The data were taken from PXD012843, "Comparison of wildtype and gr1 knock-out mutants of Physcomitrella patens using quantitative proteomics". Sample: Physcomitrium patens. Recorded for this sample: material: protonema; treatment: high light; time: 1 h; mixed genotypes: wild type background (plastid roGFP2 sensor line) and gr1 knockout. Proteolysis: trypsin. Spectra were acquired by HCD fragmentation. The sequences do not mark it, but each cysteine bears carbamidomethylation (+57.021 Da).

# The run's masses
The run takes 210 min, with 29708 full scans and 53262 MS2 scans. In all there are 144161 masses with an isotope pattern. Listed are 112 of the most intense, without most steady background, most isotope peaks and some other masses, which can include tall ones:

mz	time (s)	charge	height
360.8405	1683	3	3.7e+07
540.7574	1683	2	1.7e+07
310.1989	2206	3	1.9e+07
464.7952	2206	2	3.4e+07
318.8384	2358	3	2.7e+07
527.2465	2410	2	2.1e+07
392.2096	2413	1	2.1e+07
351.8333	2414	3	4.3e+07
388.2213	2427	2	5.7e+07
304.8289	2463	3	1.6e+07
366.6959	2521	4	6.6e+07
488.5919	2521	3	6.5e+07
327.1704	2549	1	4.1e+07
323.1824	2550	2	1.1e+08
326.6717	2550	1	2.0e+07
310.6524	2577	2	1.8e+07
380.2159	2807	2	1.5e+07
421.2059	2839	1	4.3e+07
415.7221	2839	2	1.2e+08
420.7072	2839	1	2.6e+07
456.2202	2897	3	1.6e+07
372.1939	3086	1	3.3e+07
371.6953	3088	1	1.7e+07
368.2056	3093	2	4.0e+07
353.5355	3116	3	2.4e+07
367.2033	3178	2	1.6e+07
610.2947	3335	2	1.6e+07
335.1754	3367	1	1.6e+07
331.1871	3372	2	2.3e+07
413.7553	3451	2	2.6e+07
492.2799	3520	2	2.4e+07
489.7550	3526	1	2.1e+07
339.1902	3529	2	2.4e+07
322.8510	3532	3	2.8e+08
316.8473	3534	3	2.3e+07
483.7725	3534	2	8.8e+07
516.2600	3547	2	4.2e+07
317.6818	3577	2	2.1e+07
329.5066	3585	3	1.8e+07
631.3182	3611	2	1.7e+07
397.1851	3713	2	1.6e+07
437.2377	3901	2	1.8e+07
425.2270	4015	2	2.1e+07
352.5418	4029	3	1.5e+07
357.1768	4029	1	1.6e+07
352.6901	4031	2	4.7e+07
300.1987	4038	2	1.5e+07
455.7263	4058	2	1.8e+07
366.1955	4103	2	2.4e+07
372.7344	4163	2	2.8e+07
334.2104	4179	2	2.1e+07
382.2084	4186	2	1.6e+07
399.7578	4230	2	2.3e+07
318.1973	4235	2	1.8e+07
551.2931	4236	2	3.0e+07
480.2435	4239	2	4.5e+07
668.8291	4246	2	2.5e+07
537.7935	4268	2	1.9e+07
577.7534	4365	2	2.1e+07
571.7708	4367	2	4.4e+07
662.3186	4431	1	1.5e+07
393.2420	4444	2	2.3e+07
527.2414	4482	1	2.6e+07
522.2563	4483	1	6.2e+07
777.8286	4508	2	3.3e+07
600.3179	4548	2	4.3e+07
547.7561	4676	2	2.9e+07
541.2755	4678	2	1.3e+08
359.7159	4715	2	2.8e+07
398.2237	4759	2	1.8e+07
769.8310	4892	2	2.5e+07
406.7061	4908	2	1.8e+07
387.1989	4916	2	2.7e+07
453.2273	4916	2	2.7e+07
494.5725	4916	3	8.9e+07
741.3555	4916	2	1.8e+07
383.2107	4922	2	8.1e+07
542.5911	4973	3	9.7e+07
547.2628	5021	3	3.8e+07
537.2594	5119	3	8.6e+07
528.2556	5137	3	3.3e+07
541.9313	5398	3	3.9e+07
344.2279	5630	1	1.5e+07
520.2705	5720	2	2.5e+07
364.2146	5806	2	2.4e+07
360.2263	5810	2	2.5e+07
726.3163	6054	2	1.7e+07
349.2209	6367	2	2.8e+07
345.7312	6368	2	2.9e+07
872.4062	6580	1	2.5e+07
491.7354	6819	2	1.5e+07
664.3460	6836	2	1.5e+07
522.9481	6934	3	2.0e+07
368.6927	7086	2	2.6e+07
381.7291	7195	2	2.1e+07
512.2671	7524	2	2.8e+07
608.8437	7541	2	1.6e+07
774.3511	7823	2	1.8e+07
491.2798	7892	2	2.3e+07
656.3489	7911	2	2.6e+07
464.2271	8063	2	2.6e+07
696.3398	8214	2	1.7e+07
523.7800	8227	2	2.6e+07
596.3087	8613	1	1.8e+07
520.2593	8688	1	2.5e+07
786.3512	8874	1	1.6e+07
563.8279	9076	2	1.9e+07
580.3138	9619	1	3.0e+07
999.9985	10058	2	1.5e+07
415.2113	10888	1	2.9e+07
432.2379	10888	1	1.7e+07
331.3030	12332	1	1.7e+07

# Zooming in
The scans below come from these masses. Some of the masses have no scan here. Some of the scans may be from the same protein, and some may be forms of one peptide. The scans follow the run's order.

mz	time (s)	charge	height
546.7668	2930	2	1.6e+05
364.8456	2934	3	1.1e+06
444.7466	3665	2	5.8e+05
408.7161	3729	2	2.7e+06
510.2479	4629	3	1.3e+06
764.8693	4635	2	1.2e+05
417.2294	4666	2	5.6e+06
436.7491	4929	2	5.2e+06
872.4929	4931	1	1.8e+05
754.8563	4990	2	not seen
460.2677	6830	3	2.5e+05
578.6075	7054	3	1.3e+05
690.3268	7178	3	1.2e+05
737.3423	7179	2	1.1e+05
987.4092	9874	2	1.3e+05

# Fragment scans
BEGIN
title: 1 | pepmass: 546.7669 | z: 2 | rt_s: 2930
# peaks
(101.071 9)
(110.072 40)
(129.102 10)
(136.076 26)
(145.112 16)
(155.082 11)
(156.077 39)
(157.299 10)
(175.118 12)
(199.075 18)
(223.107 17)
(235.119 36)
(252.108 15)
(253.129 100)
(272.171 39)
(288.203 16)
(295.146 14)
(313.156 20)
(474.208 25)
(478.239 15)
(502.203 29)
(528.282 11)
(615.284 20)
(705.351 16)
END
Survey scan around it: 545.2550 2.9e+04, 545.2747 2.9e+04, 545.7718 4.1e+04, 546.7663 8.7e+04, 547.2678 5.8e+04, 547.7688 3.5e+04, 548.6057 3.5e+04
What each peak is:
  156.077 y1 +H
  253.129 y2 +P
  478.239 y4 +PQ
  502.203 b4
  615.284 b5 +I
  235.119 y2-H2O
  223.107 a2
  474.208 a4
  252.108 int(NH)
  101.071 imm Q
  110.072 imm H
  136.076 imm Y
Candidate: SYNHIPQPH
Certainty: 0.99
Source protein: NADH:flavin oxidoreductase/NADH oxidase N-terminal domain-containing protein (LOC112280418, A9RBD6)

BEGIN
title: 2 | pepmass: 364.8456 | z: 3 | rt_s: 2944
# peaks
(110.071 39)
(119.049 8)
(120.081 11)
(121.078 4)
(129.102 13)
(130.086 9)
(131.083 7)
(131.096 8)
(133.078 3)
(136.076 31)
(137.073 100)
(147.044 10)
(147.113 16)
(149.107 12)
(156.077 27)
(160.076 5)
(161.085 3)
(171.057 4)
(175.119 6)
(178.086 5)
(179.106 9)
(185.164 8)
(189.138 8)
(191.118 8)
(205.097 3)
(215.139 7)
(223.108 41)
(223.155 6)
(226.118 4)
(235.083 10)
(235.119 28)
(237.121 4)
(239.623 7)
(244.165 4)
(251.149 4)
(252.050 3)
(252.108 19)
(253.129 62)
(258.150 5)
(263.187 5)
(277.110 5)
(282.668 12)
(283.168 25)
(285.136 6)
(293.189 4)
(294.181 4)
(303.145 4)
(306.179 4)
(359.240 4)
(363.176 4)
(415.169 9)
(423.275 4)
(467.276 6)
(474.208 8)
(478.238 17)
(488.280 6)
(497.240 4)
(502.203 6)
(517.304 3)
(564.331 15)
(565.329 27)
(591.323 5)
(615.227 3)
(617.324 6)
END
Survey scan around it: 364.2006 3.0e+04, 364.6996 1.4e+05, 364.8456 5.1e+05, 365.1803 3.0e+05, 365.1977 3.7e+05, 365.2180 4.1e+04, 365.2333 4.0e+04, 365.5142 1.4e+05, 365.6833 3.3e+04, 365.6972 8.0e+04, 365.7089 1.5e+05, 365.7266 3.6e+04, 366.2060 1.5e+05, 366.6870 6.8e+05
Same neutral mass as scan 1, at another charge and at about the same time. The peaks in common include scan 1's b4, y1, y2 and y4.
What each peak is:
  156.077 y1 +H
  253.129 y2 +P
  478.238 y4 +PQ
  239.623 y4++
  591.323 y5 +I
  502.203 b4
  235.119 y2-H2O
  363.176 y3-H2O
  223.108 a2
  474.208 a4
  415.169 int(YNH)
  110.071 imm H
  136.076 imm Y
Candidate: SYNHIPQPH
Certainty: 0.95
Source protein: NADH:flavin oxidoreductase/NADH oxidase N-terminal domain-containing protein (LOC112280418, A9RBD6)

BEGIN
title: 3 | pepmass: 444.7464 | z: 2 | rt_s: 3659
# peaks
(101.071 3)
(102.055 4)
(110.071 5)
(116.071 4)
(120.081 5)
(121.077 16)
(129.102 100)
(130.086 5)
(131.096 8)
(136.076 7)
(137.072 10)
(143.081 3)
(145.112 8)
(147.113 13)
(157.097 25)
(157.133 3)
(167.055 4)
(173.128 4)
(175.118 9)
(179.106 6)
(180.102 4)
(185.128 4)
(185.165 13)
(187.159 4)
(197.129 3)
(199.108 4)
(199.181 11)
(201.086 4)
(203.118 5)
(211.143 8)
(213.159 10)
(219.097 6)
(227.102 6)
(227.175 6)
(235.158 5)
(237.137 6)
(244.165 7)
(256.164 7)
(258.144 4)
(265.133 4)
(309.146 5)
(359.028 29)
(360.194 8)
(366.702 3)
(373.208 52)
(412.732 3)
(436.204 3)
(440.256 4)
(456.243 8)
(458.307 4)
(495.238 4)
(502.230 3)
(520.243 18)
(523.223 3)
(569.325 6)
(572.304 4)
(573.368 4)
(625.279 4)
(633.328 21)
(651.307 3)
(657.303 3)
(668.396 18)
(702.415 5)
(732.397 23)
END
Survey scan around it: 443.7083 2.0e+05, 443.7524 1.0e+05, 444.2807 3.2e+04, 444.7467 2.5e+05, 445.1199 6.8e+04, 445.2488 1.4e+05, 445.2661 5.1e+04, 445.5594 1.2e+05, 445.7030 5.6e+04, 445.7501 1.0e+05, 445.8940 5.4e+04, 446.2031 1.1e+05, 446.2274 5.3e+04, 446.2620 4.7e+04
What each peak is:
  147.113 y1 +K
  373.208 y3 +PE
  520.243 y4 +M[Oxidation]
  633.328 y5 +I
  732.397 y6 +V
  366.702 y6++
  157.097 b2 +GV
  256.164 b3 +V
  130.086 y1-NH3
  258.144 y2-H2O
  456.243 y4-CH4SO
  502.230 y4-H2O
  668.396 y6-CH4SO
  129.102 a2
  185.165 int(VI-CO)
  199.108 int(PE-CO)
  213.159 int(VI)
  227.102 int(PE)
  360.194 int(VIM[Oxidation])
  102.055 imm E
Candidate: GVVIM[Oxidation]PEK
Certainty: 0.99
Source protein: Alpha/beta hydrolase fold-5 domain-containing protein (LOC112282501, A0A2K1KHY0)

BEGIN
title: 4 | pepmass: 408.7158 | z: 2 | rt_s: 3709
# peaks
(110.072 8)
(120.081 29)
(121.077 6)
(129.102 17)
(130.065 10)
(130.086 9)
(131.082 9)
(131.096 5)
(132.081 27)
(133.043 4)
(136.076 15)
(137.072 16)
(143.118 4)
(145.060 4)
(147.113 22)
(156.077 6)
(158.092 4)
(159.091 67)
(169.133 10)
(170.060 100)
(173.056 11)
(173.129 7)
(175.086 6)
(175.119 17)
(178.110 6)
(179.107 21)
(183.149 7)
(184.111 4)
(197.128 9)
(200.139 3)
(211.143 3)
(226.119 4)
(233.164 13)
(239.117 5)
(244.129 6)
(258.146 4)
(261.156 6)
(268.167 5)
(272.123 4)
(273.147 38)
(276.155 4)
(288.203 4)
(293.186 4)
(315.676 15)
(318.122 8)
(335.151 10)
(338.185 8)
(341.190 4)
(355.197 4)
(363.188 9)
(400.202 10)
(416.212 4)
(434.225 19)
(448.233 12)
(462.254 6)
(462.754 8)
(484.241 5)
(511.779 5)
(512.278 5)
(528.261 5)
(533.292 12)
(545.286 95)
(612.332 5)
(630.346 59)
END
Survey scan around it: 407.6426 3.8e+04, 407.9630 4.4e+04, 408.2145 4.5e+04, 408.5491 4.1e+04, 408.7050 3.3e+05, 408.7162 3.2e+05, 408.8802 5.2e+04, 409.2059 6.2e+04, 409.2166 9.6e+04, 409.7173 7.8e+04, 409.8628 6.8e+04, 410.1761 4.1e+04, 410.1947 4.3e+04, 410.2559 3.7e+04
What each peak is:
  147.113 y1 +K
  276.155 y2 +E
  363.188 y3 +S
  434.225 y4 +A
  533.292 y5 +V
  630.346 y6 +P
  315.676 y6++
  129.102 y1-H2O
  130.086 y1-NH3
  258.146 y2-H2O
  416.212 y4-H2O
  612.332 y6-H2O
  400.202 prec-NH3++
  268.167 int(PVA)
  355.197 int(PVAS)
  484.241 int(PVASE)
  159.091 imm W
Candidate: WPVASEK
Certainty: 0.99
Source protein: Alpha/beta hydrolase fold-5 domain-containing protein (LOC112282501, A0A2K1KHY0)

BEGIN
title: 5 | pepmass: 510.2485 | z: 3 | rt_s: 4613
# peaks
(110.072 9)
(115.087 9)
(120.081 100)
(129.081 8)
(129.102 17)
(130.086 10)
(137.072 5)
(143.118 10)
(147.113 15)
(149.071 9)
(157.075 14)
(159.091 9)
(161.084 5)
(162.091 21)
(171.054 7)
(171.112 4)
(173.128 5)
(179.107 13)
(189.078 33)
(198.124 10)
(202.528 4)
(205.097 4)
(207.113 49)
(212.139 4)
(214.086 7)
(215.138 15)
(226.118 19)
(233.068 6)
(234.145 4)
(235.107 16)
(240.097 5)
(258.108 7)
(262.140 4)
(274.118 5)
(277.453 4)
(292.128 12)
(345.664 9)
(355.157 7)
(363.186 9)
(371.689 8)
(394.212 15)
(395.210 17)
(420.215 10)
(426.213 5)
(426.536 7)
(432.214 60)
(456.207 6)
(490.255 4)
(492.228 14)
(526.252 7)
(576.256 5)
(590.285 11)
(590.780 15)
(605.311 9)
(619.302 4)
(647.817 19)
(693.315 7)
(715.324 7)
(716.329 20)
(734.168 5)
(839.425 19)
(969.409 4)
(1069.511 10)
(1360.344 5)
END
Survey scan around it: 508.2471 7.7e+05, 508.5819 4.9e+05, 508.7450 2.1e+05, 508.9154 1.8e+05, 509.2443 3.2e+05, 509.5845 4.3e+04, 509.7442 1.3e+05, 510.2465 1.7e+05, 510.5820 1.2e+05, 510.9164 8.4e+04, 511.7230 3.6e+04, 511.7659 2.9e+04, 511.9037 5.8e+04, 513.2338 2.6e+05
What each peak is:
  147.113 y1 +K
  262.140 y2 +D
  363.186 y3 +T
  492.228 y4 +E
  605.311 y5 +I
  371.689 y6++ +H
  839.425 y7 +P
  420.215 y7++
  1069.511 y9 +ET
  647.817 y11++ +PQ
  432.214 y11+++
  235.107 b2 +FS
  129.102 y1-H2O
  130.086 y1-NH3
  526.252 y9-H2O++
  590.285 y10-H2O++
  590.780 y10-NH3++
  207.113 a2
  198.124 int(PQ-CO)
  226.118 int(PQ)
  240.097 int(QE-H2O)
  258.108 int(QE)
  355.157 int(PQE)
  456.207 int(PQET)
  693.315 int(PHIETD)
  110.072 imm H
  120.081 imm F
Candidate: FSPQETPHIETDK
Certainty: 0.99
Source protein: NADH:flavin oxidoreductase/NADH oxidase N-terminal domain-containing protein (LOC112280418, A9RBD6)

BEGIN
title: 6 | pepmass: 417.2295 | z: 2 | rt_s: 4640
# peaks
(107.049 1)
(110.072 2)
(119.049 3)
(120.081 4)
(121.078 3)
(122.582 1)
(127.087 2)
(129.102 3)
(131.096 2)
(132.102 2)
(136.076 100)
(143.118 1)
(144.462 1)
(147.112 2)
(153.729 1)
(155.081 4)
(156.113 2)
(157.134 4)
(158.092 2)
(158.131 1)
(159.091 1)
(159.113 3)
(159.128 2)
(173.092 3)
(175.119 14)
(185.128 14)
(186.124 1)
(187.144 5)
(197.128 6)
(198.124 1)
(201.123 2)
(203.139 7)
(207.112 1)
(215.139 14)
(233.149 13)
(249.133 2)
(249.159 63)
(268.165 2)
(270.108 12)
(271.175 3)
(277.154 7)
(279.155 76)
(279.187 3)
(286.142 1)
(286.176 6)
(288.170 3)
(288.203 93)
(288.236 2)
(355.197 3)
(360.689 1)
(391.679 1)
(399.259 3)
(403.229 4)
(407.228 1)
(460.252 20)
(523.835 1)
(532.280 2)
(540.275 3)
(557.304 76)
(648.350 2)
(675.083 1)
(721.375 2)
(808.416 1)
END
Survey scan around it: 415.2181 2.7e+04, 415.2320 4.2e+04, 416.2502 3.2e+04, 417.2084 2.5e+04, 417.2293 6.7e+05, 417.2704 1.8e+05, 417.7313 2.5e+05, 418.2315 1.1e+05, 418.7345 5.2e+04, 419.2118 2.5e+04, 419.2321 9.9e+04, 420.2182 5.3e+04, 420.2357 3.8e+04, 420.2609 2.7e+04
What each peak is:
  175.119 y1 +R
  288.203 y2 +I
  403.229 y3 +D
  460.252 y4 +G
  557.304 y5 +P
  279.155 y5++
  360.689 y6++ +Y
  277.154 b2 +LY
  158.092 y1-NH3
  271.175 y2-NH3
  540.275 y5-NH3
  249.159 a2
  127.087 int(PG-CO)
  155.081 int(PG)
  270.108 int(PGD)
  286.142 int(GDI)
  136.076 imm Y
Candidate: LYPGDIR
Certainty: 0.99
Source protein: Alpha/beta hydrolase fold-5 domain-containing protein (LOC112282501, A0A2K1KHY0)

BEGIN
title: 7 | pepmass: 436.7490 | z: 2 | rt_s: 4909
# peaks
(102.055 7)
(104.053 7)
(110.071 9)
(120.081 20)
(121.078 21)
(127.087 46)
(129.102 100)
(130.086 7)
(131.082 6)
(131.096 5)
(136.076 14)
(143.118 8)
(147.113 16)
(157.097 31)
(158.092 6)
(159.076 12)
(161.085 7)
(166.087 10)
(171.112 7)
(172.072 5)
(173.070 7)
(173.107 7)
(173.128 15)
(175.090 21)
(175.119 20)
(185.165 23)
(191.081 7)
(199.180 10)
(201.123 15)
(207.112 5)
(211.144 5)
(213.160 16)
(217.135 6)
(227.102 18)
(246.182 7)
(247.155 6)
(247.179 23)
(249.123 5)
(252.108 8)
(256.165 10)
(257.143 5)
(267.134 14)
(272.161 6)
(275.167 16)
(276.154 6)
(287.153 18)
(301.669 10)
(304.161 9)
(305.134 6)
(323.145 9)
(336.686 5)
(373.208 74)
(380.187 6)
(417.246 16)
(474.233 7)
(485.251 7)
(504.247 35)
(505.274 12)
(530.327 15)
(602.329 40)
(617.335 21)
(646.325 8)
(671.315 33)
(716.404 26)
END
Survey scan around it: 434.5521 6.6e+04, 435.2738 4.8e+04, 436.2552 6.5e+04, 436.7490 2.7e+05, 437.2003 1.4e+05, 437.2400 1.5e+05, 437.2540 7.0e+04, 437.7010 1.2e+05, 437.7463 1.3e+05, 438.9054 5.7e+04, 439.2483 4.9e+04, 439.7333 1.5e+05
Against scan 3, this peptide measures about 15.99 Da lighter. Shared peaks include scan 3's b2, b3, y1 and y3. Moved by the same mass: scan 3's y4 to 504.247, y5 to 617.335, y6 to 716.404.
What each peak is:
  147.113 y1 +K
  276.154 y2 +E
  373.208 y3 +P
  504.247 y4 +M
  617.335 y5 +I
  716.404 y6 +V
  157.097 b2 +GV
  256.165 b3 +V
  130.086 y1-NH3
  129.102 a2
  102.055 imm E
  104.053 imm M
Candidate: GVVIMPEK
Certainty: 0.99
Source protein: Alpha/beta hydrolase fold-5 domain-containing protein (LOC112282501, A0A2K1KHY0)

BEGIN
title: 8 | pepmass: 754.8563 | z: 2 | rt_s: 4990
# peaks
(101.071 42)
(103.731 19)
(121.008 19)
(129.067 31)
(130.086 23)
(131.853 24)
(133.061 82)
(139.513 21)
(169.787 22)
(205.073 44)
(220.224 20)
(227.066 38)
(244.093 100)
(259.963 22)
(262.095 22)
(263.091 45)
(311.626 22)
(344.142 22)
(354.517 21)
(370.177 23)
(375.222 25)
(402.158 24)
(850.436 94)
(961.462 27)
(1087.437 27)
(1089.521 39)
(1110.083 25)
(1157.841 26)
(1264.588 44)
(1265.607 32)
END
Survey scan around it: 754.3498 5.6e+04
What each peak is: -
Candidate: no confident match

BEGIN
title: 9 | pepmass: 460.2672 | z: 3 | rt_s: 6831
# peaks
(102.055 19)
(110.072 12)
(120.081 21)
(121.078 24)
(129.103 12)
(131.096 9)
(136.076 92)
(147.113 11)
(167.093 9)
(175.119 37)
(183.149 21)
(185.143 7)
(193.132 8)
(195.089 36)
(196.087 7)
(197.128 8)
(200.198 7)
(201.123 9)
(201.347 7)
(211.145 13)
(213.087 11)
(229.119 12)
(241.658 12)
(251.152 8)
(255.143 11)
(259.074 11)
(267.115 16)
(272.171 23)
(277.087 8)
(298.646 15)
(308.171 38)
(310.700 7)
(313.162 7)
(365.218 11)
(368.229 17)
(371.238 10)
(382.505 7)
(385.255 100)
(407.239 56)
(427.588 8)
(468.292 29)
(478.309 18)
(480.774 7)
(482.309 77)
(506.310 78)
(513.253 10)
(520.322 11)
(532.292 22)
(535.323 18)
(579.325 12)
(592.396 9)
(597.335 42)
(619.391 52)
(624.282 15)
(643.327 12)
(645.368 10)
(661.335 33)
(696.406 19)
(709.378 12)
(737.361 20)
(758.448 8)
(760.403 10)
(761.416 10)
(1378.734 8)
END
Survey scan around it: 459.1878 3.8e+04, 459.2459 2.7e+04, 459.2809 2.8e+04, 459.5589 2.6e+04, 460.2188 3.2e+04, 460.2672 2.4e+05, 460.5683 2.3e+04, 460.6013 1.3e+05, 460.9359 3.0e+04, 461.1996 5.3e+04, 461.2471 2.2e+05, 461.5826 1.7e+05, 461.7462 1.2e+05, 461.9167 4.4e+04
What each peak is:
  175.119 y1 +R
  385.255 y3 +PL
  193.132 y3++
  532.292 y4 +M[Oxidation]
  661.335 y5 +E
  760.403 y6 +V
  195.089 b2 +GH
  308.171 b3 +L
  407.239 b4 +V
  506.310 b5 +V
  619.391 b6 +I
  368.229 y3-NH3
  468.292 y4-CH4SO
  597.335 y5-CH4SO
  643.327 y5-H2O
  696.406 y6-CH4SO
  167.093 a2
  183.149 int(PL-CO)
  201.123 int(VE-CO)
  211.145 int(PL)
  229.119 int(VE)
  251.152 int(HL)
  259.074 int(EM[Oxidation]-H2O)
  277.087 int(EM[Oxidation])
  102.055 imm E
  110.072 imm H
Candidate: GHLVVIVEM[Oxidation]PLR
Certainty: 0.99
Source protein: Alpha/beta hydrolase fold-5 domain-containing protein (LOC112282501, A0A2K1KHY0)

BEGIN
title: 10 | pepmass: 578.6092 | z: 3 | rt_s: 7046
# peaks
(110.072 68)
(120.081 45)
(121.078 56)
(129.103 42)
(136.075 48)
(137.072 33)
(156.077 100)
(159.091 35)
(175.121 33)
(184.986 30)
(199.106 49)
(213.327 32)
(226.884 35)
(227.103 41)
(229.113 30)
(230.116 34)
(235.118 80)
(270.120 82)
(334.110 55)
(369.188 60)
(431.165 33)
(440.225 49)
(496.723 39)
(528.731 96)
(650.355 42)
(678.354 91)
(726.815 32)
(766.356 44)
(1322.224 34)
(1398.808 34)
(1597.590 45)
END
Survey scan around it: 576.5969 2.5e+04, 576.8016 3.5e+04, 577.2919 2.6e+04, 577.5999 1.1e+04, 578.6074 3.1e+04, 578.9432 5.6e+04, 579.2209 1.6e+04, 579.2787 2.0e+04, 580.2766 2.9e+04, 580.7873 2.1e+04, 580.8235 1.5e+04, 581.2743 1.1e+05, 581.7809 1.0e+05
What each peak is:
  156.077 y1 +H
  270.120 y3 +GG
  369.188 y4 +V
  440.225 y5 +A
  528.731 y10++
  235.118 b2 +HP
  678.354 b7
  199.106 int(PE-CO)
  227.103 int(PE)
  110.072 imm H
  159.091 imm W
Candidate: HPSLSGVPEGM[Oxidation]WAVGGH
Certainty: 0.90
Source protein: Alpha/beta hydrolase fold-5 domain-containing protein (LOC112282501, A0A2K1KHY0)

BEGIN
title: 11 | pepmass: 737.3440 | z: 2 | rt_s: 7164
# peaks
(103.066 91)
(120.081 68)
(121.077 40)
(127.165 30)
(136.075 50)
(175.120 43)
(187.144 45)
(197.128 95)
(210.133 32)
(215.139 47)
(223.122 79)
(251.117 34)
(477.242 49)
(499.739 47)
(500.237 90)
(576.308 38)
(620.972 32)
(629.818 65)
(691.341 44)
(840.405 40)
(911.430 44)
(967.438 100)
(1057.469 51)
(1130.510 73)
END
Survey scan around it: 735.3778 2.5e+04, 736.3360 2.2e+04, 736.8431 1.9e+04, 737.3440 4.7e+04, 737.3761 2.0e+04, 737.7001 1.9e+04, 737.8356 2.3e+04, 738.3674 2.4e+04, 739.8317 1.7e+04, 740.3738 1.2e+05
What each peak is:
  175.120 y1 +R
  477.242 y4 +SNT
  576.308 y5 +V
  691.341 y6 +D
  967.438 y8 +FE
  1130.510 y9 +Y
  215.139 b2 +LT
  197.128 b2-H2O
  187.144 a2
  120.081 imm F
  136.075 imm Y
Candidate: LTEYFEDVSNTR
Certainty: 0.99
Source protein: Uncharacterized protein (LOC112286073, A9RYA4)

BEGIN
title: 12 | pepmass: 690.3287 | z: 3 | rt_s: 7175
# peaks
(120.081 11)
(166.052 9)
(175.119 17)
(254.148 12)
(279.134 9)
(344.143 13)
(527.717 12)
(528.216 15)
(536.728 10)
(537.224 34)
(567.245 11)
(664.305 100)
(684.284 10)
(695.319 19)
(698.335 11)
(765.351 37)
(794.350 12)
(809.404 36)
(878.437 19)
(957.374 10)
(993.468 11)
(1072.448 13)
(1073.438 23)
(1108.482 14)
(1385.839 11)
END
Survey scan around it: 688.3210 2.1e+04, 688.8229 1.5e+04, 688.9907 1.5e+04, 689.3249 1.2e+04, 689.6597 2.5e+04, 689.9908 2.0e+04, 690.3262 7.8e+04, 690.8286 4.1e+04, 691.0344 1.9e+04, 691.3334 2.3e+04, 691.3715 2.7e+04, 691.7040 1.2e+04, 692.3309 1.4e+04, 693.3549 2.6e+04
What each peak is:
  175.119 y1 +R
  567.245 y5
  664.305 y6 +P
  765.351 y7 +T
  878.437 y8 +L
  993.468 y9 +D
  1108.482 y10 +D
  344.143 int(LDD)
Candidate: PMANIYGTLDDLTPGGYDR
Certainty: 0.90
Source protein: Alpha/beta hydrolase fold-5 domain-containing protein (LOC112282501, A0A2K1KHY0)

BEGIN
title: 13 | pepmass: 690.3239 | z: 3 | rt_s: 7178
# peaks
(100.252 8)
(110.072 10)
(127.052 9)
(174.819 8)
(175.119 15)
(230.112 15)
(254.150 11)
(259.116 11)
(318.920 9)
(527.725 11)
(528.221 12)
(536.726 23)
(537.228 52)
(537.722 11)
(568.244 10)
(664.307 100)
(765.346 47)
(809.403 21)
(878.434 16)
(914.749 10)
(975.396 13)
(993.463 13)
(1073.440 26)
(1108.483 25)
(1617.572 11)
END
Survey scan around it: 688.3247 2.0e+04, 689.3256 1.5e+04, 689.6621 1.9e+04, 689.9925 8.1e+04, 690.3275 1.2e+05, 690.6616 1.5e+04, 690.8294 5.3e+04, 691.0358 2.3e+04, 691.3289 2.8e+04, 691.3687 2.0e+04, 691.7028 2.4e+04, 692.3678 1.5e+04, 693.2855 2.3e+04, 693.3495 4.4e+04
The same precursor as scan 12 and at about the same time. The peaks in common include that scan's y1, y6, y7, y8, y9 and y10.
What each peak is:
  175.119 y1 +R
  664.307 y6
  765.346 y7 +T
  878.434 y8 +L
  993.463 y9 +D
  1108.483 y10 +D
Candidate: PMANIYGTLDDLTPGGYDR
Certainty: 0.90
Source protein: Alpha/beta hydrolase fold-5 domain-containing protein (LOC112282501, A0A2K1KHY0)

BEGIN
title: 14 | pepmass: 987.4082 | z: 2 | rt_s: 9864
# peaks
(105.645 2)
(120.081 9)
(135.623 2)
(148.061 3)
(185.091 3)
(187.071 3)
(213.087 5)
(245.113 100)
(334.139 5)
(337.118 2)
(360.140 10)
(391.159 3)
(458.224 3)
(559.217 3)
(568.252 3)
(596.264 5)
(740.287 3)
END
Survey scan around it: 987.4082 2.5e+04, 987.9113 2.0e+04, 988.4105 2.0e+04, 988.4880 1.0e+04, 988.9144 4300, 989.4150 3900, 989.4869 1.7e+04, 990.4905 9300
What each peak is:
  148.061 y1 +E
  245.113 y2 +P
  213.087 b2 +DP
  185.091 a2
  120.081 imm F
Candidate: DPDSESGYLDFPAGFMPE
Certainty: 0.55
Source protein: Uncharacterized protein (LOC112286944, A9SL24), if the peptide is right

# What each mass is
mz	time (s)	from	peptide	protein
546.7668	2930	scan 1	SYNHIPQPH	NADH:flavin oxidoreductase/NADH oxidase N-terminal domain-containing protein (A9RBD6)
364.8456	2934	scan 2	SYNHIPQPH	NADH:flavin oxidoreductase/NADH oxidase N-terminal domain-containing protein (A9RBD6)
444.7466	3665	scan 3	GVVIM[Oxidation]PEK	Alpha/beta hydrolase fold-5 domain-containing protein (A0A2K1KHY0)
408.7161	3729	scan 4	WPVASEK	Alpha/beta hydrolase fold-5 domain-containing protein (A0A2K1KHY0)
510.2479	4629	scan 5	FSPQETPHIETDK	NADH:flavin oxidoreductase/NADH oxidase N-terminal domain-containing protein (A9RBD6)
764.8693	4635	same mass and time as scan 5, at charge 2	FSPQETPHIETDK	NADH:flavin oxidoreductase/NADH oxidase N-terminal domain-containing protein (A9RBD6)
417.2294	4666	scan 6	LYPGDIR	Alpha/beta hydrolase fold-5 domain-containing protein (A0A2K1KHY0)
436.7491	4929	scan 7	GVVIMPEK	Alpha/beta hydrolase fold-5 domain-containing protein (A0A2K1KHY0)
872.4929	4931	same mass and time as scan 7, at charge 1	GVVIMPEK	Alpha/beta hydrolase fold-5 domain-containing protein (A0A2K1KHY0)
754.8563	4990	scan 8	unlabelled	-
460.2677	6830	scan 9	GHLVVIVEM[Oxidation]PLR	Alpha/beta hydrolase fold-5 domain-containing protein (A0A2K1KHY0)
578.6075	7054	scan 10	HPSLSGVPEGM[Oxidation]WAVGGH	Alpha/beta hydrolase fold-5 domain-containing protein (A0A2K1KHY0)
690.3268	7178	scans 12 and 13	PMANIYGTLDDLTPGGYDR	Alpha/beta hydrolase fold-5 domain-containing protein (A0A2K1KHY0)
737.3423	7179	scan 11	LTEYFEDVSNTR	Uncharacterized protein (A9RYA4)
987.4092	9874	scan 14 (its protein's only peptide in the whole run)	DPDSESGYLDFPAGFMPE (uncertain)	Uncharacterized protein (A9SL24), if the peptide is right (rests on one peptide)

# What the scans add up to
- Scans 1, 2 and 5: 2 peptides of NADH:flavin oxidoreductase/NADH oxidase N-terminal domain-containing protein (LOC112280418, A9RBD6). These scans cover residues 54-62 and 294-306 of its 394 residues.
- Scans 3, 4, 6, 7, 9, 10, 12 and 13: 6 peptides of Alpha/beta hydrolase fold-5 domain-containing protein (LOC112282501, A0A2K1KHY0). These scans cover residues 80-87, 260-266, 285-291, 344-355, 372-388 and 426-444 of its 604 residues.